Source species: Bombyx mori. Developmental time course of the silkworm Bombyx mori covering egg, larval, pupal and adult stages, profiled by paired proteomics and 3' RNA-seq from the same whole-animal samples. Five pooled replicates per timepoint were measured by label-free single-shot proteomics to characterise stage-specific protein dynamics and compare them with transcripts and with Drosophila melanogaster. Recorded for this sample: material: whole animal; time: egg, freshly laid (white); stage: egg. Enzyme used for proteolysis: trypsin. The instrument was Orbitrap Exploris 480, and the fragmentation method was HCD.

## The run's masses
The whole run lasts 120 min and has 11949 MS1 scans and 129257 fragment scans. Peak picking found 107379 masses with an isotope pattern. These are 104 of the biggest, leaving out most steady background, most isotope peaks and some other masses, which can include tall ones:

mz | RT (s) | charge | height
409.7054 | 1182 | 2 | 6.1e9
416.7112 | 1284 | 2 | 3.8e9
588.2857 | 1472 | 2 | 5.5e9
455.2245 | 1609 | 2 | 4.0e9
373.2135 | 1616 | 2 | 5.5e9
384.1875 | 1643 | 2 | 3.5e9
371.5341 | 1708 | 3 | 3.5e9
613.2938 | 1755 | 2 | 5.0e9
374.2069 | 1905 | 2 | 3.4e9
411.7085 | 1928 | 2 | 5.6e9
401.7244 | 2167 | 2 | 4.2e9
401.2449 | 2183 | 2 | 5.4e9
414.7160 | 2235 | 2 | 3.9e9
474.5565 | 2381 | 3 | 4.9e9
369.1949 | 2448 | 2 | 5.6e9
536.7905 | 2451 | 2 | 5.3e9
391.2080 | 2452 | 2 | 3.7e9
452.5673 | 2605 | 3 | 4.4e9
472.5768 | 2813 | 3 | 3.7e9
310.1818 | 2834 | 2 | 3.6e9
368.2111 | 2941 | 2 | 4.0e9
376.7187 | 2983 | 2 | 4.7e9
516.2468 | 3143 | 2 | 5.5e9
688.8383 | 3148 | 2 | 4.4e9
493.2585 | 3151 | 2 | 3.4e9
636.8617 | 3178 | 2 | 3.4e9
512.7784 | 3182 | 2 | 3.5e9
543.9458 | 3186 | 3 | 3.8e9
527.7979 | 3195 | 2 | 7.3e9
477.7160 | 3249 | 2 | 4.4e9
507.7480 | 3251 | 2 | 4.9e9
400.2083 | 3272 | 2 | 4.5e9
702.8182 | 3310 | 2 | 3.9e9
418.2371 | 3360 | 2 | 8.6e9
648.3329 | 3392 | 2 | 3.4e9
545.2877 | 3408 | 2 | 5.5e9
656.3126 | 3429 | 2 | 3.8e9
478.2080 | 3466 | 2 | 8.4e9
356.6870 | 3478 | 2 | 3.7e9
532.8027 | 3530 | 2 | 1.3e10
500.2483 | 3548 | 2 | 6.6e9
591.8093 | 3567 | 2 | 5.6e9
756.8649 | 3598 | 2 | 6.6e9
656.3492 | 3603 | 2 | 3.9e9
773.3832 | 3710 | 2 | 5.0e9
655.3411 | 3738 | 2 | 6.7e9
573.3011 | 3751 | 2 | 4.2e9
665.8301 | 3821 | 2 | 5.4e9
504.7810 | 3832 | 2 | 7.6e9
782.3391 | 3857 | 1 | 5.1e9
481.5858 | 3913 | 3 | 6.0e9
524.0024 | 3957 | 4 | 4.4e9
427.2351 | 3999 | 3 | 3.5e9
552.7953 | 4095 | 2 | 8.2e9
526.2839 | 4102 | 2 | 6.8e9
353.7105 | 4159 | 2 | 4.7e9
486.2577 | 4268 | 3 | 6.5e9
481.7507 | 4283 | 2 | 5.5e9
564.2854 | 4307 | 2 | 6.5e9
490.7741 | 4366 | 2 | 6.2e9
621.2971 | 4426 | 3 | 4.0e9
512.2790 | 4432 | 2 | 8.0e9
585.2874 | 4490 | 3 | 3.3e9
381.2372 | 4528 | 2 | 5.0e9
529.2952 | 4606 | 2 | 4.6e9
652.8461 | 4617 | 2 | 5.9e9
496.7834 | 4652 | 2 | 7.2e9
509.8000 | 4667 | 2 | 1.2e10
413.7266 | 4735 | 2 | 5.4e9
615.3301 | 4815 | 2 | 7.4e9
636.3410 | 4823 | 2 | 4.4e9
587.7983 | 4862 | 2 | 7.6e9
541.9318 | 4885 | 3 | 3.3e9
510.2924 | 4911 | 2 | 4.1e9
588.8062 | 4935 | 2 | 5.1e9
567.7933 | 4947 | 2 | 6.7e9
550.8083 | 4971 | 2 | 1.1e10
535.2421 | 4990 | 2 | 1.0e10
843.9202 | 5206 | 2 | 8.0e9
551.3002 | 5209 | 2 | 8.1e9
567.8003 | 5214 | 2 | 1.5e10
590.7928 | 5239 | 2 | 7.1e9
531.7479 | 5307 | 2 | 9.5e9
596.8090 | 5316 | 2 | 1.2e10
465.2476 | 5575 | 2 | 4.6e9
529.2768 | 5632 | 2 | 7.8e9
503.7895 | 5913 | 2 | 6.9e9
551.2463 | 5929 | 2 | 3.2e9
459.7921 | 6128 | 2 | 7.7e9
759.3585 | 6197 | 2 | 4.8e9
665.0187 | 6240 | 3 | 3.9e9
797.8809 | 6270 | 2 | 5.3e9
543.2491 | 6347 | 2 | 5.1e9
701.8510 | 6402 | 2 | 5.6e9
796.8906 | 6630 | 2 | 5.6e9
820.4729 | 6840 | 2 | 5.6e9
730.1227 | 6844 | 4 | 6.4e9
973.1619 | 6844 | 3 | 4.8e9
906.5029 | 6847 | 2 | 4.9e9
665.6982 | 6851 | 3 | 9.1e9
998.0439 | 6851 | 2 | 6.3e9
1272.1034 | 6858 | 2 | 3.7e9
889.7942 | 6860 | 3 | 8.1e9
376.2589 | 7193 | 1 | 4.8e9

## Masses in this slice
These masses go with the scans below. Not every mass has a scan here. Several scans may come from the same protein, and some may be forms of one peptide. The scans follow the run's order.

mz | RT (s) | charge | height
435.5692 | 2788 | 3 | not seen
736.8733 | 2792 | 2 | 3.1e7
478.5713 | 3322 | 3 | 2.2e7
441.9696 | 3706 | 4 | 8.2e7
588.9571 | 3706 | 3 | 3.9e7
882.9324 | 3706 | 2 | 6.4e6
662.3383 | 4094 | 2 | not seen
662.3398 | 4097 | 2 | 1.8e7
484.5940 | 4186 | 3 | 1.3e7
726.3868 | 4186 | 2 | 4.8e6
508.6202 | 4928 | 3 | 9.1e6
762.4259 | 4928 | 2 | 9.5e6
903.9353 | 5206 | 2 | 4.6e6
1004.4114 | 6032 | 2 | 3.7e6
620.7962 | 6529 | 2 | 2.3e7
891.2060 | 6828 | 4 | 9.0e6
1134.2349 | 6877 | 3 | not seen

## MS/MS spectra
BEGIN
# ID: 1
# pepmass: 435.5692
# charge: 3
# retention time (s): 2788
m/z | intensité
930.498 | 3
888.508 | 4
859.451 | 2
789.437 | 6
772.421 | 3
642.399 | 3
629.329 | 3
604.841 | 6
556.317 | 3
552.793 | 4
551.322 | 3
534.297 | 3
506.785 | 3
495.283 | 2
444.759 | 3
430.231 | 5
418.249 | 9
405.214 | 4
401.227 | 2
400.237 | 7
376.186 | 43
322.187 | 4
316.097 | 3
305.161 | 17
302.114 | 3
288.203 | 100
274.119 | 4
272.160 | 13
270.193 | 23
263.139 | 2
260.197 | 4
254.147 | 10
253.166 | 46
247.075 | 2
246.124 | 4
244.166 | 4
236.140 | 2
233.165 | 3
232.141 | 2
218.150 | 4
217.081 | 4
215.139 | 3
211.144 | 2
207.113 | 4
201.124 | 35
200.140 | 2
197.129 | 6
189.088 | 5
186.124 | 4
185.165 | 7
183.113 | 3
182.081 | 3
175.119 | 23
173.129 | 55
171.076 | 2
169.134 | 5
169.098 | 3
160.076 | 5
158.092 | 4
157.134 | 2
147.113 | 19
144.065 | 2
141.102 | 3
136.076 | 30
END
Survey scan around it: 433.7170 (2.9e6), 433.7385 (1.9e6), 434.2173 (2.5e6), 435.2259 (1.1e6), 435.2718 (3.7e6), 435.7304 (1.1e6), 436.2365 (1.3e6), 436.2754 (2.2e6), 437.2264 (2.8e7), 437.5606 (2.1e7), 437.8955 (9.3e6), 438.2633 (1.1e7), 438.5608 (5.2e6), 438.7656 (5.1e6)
Candidate: SIDTVNRPGFAK
Certainty: 99%
Fragment annotation:
147.113  y1
173.129  a2
183.113  y3++
200.140  y2-H2O
201.124  b2
218.150  y2
405.214  y4-NH3
444.759  y8++
495.283  y9++
552.793  y10++
789.437  y7
888.508  y8

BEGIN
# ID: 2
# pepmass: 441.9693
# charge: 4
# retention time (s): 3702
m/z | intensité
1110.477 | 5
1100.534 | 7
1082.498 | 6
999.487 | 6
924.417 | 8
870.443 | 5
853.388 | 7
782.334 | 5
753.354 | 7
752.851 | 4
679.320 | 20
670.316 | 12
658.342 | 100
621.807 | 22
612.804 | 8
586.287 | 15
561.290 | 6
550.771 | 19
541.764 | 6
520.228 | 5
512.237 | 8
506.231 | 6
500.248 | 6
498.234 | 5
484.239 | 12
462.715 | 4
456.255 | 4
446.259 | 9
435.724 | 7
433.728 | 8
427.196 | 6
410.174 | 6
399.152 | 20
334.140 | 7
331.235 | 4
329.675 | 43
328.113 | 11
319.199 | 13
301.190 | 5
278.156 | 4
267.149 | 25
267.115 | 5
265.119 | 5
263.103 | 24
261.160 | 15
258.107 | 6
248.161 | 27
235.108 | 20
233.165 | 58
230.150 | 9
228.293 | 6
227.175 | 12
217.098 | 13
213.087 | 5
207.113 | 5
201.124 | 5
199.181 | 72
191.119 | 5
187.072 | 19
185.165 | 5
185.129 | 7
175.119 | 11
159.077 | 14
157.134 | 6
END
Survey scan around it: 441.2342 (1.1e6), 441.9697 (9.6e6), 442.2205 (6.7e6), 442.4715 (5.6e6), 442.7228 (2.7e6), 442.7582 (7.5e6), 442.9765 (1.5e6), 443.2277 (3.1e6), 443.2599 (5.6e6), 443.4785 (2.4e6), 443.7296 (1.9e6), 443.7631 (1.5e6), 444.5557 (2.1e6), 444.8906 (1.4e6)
Candidate: LFFDAATEEREHATK
Certainty: 99%
Fragment annotation:
230.150  y2-H2O
233.165  a2
248.161  y2
258.107  int. DAA
261.160  b2
301.190  y3-H2O
319.199  y3
334.140  int. FDA
410.174  int. FFD
435.724  y7++
456.255  y4
500.248  y8++
541.764  y9-H2O++
550.771  y9++
586.287  y10++
612.804  y11-H2O++
621.807  y11++
670.316  y12-H2O++
679.320  y12++
752.851  y13++
753.354  y13++ isotope
870.443  y7
999.487  y8
1100.534  y9

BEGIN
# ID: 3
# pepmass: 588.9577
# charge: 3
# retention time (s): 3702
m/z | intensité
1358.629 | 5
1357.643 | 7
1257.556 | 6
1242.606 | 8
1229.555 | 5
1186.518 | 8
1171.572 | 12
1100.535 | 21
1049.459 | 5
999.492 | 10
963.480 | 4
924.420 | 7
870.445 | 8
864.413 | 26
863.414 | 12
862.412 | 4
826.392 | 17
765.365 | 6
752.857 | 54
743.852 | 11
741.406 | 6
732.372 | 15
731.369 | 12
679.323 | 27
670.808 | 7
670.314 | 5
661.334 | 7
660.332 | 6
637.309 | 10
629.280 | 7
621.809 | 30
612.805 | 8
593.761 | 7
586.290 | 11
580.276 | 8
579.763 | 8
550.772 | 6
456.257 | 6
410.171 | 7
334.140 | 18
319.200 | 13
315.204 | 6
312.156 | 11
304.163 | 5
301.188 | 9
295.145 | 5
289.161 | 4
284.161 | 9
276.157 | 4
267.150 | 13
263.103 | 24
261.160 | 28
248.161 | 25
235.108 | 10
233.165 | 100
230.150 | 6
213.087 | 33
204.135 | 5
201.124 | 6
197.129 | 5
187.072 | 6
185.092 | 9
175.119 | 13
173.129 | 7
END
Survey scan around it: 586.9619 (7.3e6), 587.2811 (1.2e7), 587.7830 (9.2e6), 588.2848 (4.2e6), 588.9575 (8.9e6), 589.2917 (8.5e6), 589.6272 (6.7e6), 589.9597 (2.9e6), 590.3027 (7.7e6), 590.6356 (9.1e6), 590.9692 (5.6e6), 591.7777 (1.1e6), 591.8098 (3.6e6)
Same neutral mass as scan 2, in a different charge state and at about the same time. The peaks in common include that scan's y7, y8, y9, y9++, y10++, y11++, y12++ and y13++.
Candidate: LFFDAATEEREHATK
Certainty: 99%
Fragment annotation:
187.072  int. DA
230.150  y2-H2O
233.165  a2
235.108  int. FD-CO
248.161  y2
261.160  b2
263.103  int. FD
267.150  int. FF-CO
295.145  int. FF
301.188  y3-H2O
319.200  y3
334.140  int. FDA
410.171  int. FFD
456.257  y4
550.772  y9++
586.290  y10++
612.805  y11-H2O++
621.809  y11++
670.314  y12-H2O++
670.808  y12-NH3++
679.323  y12++
741.406  y6
743.852  y13-H2O++
752.857  y13++
826.392  y14++
870.445  y7
999.492  y8
1100.535  y9
1171.572  y10
1242.606  y11
1357.643  y12

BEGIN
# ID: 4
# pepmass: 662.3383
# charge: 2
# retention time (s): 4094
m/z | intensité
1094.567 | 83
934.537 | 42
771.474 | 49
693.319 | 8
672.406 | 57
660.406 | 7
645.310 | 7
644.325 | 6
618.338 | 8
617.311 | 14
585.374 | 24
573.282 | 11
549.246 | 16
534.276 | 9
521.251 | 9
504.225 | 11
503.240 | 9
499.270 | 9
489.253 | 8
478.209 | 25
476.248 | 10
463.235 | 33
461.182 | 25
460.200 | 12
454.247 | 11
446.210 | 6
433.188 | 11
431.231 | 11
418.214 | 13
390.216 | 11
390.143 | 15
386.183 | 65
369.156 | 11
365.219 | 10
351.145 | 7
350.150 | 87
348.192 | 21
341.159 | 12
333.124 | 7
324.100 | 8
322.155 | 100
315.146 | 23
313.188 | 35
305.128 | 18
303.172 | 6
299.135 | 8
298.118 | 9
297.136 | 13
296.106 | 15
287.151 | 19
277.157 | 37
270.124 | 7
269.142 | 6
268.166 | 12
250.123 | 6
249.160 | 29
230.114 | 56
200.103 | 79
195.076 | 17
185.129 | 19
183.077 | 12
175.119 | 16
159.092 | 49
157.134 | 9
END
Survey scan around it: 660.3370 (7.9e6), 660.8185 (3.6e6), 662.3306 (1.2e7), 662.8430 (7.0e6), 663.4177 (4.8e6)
Candidate: TQC(+57.02)YVSPVTIR
Certainty: 99%
Fragment annotation:
175.119  y1
230.114  b2
390.143  b3
585.374  y5
672.406  y6
771.474  y7
934.537  y8
1094.567  y9

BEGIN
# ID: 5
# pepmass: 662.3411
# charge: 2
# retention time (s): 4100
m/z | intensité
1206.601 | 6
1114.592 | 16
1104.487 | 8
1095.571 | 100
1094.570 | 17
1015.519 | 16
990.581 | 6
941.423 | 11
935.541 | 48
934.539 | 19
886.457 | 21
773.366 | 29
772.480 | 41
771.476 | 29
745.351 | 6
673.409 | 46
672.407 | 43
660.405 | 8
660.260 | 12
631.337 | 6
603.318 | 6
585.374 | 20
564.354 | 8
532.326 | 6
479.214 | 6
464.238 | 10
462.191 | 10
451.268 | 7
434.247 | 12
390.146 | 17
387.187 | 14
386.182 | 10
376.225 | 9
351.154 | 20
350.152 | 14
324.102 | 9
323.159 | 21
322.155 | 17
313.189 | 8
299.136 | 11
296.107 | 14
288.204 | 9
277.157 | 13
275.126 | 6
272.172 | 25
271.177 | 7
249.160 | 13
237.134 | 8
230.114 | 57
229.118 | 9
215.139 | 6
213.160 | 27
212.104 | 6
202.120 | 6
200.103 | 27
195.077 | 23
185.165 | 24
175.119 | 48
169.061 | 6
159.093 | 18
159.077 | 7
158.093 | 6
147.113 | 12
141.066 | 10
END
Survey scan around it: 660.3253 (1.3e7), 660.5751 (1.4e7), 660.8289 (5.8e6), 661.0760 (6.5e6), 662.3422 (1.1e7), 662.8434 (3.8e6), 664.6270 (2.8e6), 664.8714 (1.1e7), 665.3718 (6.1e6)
Same precursor as scan 4 and at about the same time. Recurring here: that scan's b2, b3, y1, y5, y6, y7, y8 and y9.
Candidate: TQC(+57.02)YVSPVTIR
Certainty: 99%
Fragment annotation:
158.093  y1-NH3
175.119  y1
202.120  a2
212.104  b2-H2O
230.114  b2
271.177  y2-NH3
288.204  y2
390.146  b3
585.374  y5
672.407  y6
771.476  y7
934.539  y8
1094.570  y9

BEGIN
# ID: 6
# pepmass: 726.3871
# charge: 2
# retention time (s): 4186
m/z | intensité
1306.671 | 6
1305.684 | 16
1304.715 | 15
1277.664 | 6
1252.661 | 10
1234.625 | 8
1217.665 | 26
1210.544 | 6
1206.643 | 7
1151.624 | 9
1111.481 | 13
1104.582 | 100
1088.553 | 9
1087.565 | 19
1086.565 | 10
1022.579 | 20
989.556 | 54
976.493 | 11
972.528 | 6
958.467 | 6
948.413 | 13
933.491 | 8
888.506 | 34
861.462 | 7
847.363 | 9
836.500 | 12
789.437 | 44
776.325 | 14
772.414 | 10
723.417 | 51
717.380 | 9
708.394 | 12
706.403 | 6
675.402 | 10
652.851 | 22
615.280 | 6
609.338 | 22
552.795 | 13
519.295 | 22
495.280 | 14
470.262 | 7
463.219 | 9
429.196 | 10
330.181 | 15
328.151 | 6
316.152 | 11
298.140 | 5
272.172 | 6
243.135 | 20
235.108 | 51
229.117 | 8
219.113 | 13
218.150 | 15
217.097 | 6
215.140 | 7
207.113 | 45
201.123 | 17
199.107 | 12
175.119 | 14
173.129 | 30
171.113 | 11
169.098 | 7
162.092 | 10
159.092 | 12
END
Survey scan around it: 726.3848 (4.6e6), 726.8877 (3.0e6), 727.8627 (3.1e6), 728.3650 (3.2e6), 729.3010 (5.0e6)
Against scan 1, the neutral mass is about 147.07 Da heavier. The peaks in common include scan 1's y2, y7, y8, y9++ and y10++.
Candidate: FSIDTVNRPGFAK
Certainty: 99%
Fragment annotation:
201.123  y2-NH3
207.113  a2
217.097  b2-H2O
218.150  y2
219.113  int. FA
229.117  int. ID
235.108  b2
298.140  int. SID-H2O
316.152  int. SID
330.181  b3-H2O
463.219  b4
495.280  y9++
519.295  y5
552.795  y10++
609.338  y11++
652.851  y12++
675.402  y6
717.380  precursor-H2O++
772.414  y7-NH3
789.437  y7
888.506  y8
933.491  b8
972.528  y9-NH3
989.556  y9
1086.565  y10-H2O
1087.565  b10
1104.582  y10
1217.665  y11
1234.625  b11

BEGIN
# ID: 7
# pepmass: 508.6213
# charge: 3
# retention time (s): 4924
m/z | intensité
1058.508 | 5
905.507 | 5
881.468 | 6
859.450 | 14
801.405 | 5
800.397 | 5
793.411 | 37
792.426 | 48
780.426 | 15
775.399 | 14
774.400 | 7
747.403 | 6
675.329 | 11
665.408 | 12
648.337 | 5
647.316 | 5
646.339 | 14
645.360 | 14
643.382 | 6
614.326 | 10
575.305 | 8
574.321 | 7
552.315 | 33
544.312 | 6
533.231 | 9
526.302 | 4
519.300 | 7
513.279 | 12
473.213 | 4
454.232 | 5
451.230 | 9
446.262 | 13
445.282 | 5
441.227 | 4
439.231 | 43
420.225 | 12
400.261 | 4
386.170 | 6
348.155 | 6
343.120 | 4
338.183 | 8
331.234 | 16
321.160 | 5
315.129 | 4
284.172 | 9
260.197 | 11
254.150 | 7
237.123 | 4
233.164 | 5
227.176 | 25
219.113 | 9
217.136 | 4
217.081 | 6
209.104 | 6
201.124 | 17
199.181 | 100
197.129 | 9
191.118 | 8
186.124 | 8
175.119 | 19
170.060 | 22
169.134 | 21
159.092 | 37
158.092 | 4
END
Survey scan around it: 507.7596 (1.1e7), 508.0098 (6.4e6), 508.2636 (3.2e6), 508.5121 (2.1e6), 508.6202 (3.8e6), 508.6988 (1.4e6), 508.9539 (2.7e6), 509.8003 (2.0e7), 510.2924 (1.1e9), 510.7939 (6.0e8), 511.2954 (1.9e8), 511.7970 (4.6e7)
Candidate: GKLTGSVTDLITYR
Certainty: 99%
Fragment annotation:
158.092  y1-NH3
175.119  y1
186.124  b2
321.160  y2-NH3
338.183  y2
400.261  b4
439.231  y3
526.302  b6-H2O
544.312  b6
552.315  y4
643.382  b7
665.408  y5
780.426  y6
859.450  b9
881.468  y7
Probably mixed in: VAYHFGVPVGAEWTGTAHK (4+, m/z 507.51): y2 284.172, y5 513.279, y6 614.326, b6 675.329, b7 774.400

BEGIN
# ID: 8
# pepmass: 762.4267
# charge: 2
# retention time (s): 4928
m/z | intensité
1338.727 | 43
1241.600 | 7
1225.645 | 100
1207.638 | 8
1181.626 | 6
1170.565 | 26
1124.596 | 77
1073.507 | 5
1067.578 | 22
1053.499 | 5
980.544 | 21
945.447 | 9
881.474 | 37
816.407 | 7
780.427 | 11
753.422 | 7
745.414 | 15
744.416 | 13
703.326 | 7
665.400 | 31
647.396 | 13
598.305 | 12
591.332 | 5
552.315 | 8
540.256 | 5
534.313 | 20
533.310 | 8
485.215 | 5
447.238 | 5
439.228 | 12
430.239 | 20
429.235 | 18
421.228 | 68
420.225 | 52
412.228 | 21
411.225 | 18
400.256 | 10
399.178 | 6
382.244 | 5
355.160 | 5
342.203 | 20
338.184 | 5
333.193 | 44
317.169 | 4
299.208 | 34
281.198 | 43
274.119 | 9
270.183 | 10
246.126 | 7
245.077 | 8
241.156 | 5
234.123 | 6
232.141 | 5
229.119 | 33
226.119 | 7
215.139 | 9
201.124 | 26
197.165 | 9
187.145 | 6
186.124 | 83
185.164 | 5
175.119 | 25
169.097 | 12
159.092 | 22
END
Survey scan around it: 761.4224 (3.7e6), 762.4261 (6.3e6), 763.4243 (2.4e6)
The same neutral mass as scan 7, at another charge and at about the same time. The peaks in common include scan 7's b4, y1, y2, y3, y4, y5, y6 and y7.
Candidate: GKLTGSVTDLITYR
Certainty: 99%
Fragment annotation:
169.097  b2-NH3
175.119  y1
186.124  b2
187.145  int. LT-CO
201.124  int. VT
215.139  int. LT
229.119  int. DL
281.198  b3-H2O
299.208  b3
338.184  y2
342.203  int. DLI
382.244  b4-H2O
400.256  b4
429.235  int. VTDL
439.228  y3
552.315  y4
665.400  y5
753.422  precursor-H2O++
780.427  y6
881.474  y7
980.544  y8
1067.578  y9
1124.596  y10
1207.638  y11-H2O
1225.645  y11
1338.727  y12
Probably mixed in: NFHMQYSHAPQELYAYMR (3+, m/z 762.68): b3 399.178, y5 703.326, y6 816.407, y7 945.447, y8 1073.507, y9 1170.565, y10 1241.600

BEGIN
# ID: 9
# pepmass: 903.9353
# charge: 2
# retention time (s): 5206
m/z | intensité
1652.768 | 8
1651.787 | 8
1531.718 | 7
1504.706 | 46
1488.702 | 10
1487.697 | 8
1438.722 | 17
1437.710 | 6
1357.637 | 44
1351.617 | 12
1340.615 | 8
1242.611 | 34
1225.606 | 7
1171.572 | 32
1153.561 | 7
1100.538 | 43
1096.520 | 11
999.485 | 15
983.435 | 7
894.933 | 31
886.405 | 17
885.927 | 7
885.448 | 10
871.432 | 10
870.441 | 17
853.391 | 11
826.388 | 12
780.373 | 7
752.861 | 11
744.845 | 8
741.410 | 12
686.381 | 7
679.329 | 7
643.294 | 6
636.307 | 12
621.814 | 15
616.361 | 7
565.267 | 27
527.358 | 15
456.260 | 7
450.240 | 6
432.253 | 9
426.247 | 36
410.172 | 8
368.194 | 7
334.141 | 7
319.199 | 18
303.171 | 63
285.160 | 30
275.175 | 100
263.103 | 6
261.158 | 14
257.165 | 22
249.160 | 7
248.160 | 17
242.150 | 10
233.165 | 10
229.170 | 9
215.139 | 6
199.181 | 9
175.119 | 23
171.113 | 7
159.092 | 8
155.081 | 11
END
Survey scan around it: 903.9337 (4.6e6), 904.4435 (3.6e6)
Relative to scan 3, this peptide measures about 42.00 Da heavier. The peaks in common include that scan's y9, y10, y11, y11++, y12, y12++, y13++ and y14++. Moved by the same mass: scan 3's b2 to 303.171.
Candidate: (+42.01)-LFFDAATEEREHATK
Certainty: 85%
Fragment annotation:
248.160  y2
263.103  int. FD
275.175  a2
285.160  b2-H2O
303.171  b2
319.199  y3
334.141  int. FDA
410.172  int. FFD
450.240  b3
456.260  y4
565.267  b4
621.814  y11++
636.307  b5
679.329  y12++
741.410  y6
744.845  b12++
752.861  y13++
780.373  b13++
826.388  y14++
870.441  y7
894.933  precursor-H2O++
999.485  y8
1100.538  y9
1153.561  y10-H2O
1171.572  y10
1242.611  y11
1340.615  y12-NH3
1351.617  b11
1357.637  y12
1487.697  y13-NH3
1488.702  b12
1504.706  y13
1651.787  y14

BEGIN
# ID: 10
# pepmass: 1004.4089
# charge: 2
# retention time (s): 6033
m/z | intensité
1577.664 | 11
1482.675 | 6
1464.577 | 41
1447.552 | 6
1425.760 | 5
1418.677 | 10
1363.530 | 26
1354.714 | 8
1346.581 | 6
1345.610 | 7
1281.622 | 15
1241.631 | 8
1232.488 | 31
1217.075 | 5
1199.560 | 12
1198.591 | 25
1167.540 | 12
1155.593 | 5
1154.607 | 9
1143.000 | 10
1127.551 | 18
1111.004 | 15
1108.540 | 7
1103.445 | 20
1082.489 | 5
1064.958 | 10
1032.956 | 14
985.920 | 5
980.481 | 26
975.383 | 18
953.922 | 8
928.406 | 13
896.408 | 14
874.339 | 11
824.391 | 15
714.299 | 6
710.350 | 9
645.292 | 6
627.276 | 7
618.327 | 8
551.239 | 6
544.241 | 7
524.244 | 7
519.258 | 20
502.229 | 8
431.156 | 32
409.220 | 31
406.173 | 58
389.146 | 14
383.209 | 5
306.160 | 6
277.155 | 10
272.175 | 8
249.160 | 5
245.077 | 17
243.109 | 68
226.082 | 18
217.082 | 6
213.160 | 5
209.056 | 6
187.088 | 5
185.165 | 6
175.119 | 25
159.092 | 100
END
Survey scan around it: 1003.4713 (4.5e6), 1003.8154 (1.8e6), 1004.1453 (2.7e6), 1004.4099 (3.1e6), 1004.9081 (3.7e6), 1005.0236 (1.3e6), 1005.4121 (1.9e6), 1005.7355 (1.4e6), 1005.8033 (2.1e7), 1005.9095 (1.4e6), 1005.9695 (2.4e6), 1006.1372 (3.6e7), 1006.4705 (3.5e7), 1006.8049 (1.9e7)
Candidate: DEWLTMEQTC(+57.02)YNMMR
Certainty: 99%
Fragment annotation:
159.092  immonium W
175.119  y1
217.082  a2
245.077  b2
306.160  y2
431.156  b3
544.241  b4
551.239  y4
627.276  b5-H2O
645.292  b5
874.339  y6
975.383  y7
1103.445  y8
1232.488  y9
1363.530  y10
1447.552  y11-NH3
1464.577  y11
1577.664  y12
Probably mixed in: IVSM(+15.99)HALSPIVYMNYVR (2+, m/z 1005.02): b2 213.160, y9 1154.607, y10 1241.631, y11 1354.714, y12 1425.760

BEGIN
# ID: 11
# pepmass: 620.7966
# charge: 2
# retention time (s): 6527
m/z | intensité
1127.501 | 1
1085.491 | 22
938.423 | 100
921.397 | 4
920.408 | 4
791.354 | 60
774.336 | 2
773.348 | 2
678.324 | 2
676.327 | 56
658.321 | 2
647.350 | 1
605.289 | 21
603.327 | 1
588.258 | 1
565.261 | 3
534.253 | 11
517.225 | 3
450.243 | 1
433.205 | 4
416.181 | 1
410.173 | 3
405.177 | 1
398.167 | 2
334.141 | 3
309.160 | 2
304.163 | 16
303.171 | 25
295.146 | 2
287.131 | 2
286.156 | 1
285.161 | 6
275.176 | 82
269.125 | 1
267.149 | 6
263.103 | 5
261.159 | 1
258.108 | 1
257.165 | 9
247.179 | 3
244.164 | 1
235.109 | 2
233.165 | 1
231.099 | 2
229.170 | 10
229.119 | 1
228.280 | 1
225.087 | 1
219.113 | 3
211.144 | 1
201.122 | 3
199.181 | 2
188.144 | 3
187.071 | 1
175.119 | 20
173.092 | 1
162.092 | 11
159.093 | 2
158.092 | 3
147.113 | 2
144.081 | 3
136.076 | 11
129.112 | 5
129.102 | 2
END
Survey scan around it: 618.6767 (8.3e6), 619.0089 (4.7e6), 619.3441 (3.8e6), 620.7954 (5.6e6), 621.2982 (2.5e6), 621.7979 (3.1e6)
Compared with scan 9, this peptide measures about 566.28 Da lighter. Recurring here: that scan's b2, b3 and b4. Shifted by that mass: scan 9's y7 to 304.163 (y2 here), y8 to 433.205 (y3 here), y9 to 534.253 (y4 here), y10 to 605.289 (y5 here), y11 to 676.327 (y6 here).
Candidate: (+42.01)-LFFDAATEER
Certainty: 80%
Fragment annotation:
129.112  immonium R
158.092  y1-NH3
173.092  int. AT
175.119  y1
187.071  int. DA
231.099  int. TE
235.109  int. FD-CO
258.108  int. DAA
263.103  int. FD
267.149  int. FF-CO
275.176  a2
285.161  b2-H2O
295.146  int. FF
303.171  b2
304.163  y2
334.141  int. FDA
405.177  int. FDAA
410.173  int. FFD
416.181  y3-NH3
433.205  y3
450.243  b3
517.225  y4-NH3
534.253  y4
565.261  b4
588.258  y5-NH3
605.289  y5
658.321  y6-H2O
676.327  y6
773.348  y7-H2O
791.354  y7
920.408  y8-H2O
921.397  y8-NH3
938.423  y8
1085.491  y9

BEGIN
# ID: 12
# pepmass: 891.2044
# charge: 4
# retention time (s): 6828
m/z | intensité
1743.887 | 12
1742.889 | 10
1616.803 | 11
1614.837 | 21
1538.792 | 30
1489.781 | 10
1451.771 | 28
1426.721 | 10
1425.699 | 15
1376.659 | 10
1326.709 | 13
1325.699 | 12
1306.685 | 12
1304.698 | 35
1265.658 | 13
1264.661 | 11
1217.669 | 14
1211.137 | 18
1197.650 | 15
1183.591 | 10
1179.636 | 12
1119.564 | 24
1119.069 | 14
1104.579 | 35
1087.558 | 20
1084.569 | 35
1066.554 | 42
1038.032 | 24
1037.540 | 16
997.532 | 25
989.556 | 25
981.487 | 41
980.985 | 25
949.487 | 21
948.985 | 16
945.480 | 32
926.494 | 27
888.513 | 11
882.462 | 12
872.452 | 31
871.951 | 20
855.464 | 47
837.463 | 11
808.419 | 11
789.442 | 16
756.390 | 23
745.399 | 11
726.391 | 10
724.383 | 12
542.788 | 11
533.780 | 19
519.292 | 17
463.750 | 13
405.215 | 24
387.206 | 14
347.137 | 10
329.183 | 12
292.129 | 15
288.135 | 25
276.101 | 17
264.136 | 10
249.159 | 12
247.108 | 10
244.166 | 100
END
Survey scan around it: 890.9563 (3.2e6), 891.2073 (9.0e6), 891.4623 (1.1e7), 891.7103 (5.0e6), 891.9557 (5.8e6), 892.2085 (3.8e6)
Relative to scan 6, the neutral mass is about 2110.03 Da heavier. Shared peaks include that scan's y5, y7, y8, y9, y10 and y11.
Candidate: KQIQEEVAASIQYLAM(+15.99)GAYFSIDTVNRPGFAK
Certainty: 99%
Fragment annotation:
264.136  int. QY-CO
276.101  int. AM(+15.99)G
292.129  int. QY
329.183  int. SIQ
347.137  int. AM(+15.99)GA
405.215  y4-NH3
463.750  b8++
519.292  y5
533.780  b10-H2O++
542.788  b10++
726.391  y13++
756.390  b6
789.442  y7
837.463  b7-H2O
855.464  b7
871.951  y16++
872.452  y16++ isotope
888.513  y8
926.494  b8
945.480  y17++
948.985  y18-CH4SO++
949.487  y18-CH4SO++ isotope
980.985  y18++
981.487  y18++ isotope
989.556  y9
997.532  b9
1037.540  y19++
1066.554  b29+++
1084.569  b10
1087.558  y10-NH3
1104.579  y10
1119.069  y20++
1119.564  y20++ isotope
1179.636  b11-H2O
1197.650  b11
1217.669  y11
1304.698  y12
1325.699  b12
1326.709  b12 isotope
1451.771  y13
1614.837  y14
1742.889  y16
1743.887  y16 isotope

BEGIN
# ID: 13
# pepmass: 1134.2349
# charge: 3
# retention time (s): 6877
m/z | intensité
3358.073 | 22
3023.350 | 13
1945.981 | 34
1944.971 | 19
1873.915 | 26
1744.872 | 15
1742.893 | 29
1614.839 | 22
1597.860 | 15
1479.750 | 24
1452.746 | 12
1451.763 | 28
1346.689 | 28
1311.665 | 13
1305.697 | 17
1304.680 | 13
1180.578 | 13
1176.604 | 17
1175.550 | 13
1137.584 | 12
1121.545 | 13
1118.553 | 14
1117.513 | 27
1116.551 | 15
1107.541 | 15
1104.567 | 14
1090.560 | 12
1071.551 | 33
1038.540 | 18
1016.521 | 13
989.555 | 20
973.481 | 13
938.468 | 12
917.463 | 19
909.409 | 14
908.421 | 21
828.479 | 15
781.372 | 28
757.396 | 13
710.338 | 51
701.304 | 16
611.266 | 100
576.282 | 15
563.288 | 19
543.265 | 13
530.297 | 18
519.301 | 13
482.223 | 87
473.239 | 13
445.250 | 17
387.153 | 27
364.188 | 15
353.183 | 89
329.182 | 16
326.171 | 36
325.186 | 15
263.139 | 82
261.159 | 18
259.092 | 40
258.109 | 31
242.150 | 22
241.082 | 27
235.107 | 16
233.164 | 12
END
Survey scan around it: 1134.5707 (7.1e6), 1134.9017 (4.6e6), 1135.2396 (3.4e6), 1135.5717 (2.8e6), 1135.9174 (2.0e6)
Relative to scan 6, this peptide measures about 1948.92 Da heavier. The peaks in common include scan 6's y5, y9 and y10.
Candidate: (-17.03)-QIQEEVAASIQYLAMGAYFSIDTVNRPGFAK
Certainty: 99%
Fragment annotation:
242.150  int. VAA
325.186  a3
329.182  int. SIQ
353.183  b3
387.153  int. QEE
482.223  b4
519.301  y5
611.266  b5
710.338  b6
781.372  b7
989.555  y9
1104.567  y10
1180.578  b11
1304.680  y12
1451.763  y13
1614.839  y14
1742.893  y16
1873.915  y17
1944.971  y18
1945.981  y18 isotope

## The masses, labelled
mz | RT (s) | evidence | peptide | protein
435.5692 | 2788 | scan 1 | SIDTVNRPGFAK | Ferritin (Q06FJ5)
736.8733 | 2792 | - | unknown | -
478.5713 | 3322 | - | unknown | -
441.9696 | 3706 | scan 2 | LFFDAATEEREHATK | Ferritin (Q06FJ5)
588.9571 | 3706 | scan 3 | LFFDAATEEREHATK | Ferritin (Q06FJ5)
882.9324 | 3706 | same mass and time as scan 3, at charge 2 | LFFDAATEEREHATK | Ferritin (Q06FJ5)
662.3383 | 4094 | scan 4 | TQC(+57.02)YVSPVTIR | Ferritin (Q06FJ5)
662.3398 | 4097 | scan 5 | TQC(+57.02)YVSPVTIR | Ferritin (Q06FJ5)
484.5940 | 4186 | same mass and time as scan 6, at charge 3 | FSIDTVNRPGFAK | Ferritin (Q06FJ5)
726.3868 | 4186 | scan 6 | FSIDTVNRPGFAK | Ferritin (Q06FJ5)
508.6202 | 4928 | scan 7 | GKLTGSVTDLITYR | Ferritin (Q06FJ5)
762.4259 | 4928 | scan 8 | GKLTGSVTDLITYR | Ferritin (Q06FJ5)
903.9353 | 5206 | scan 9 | (+42.01)-LFFDAATEEREHATK | Ferritin (Q06FJ5)
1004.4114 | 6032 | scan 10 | DEWLTMEQTC(+57.02)YNMMR | Ferritin (Q06FJ5)
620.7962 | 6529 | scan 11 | (+42.01)-LFFDAATEER (uncertain) | Ferritin (Q06FJ5), if the peptide is right
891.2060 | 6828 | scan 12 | KQIQEEVAASIQYLAM(+15.99)GAYFSIDTVNRPGFAK | Ferritin (Q06FJ5)
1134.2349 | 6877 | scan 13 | (-17.03)-QIQEEVAASIQYLAMGAYFSIDTVNRPGFAK | Ferritin (Q06FJ5)

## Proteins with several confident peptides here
- Scans 1, 2, 3, 4, 5, 6, 7, 8, 9, 10, 12 and 13: 8 peptides of Ferritin (Q06FJ5). These scans cover residues 21-93 and 102-115 of its 209 residues. Scan 11 may belong here too.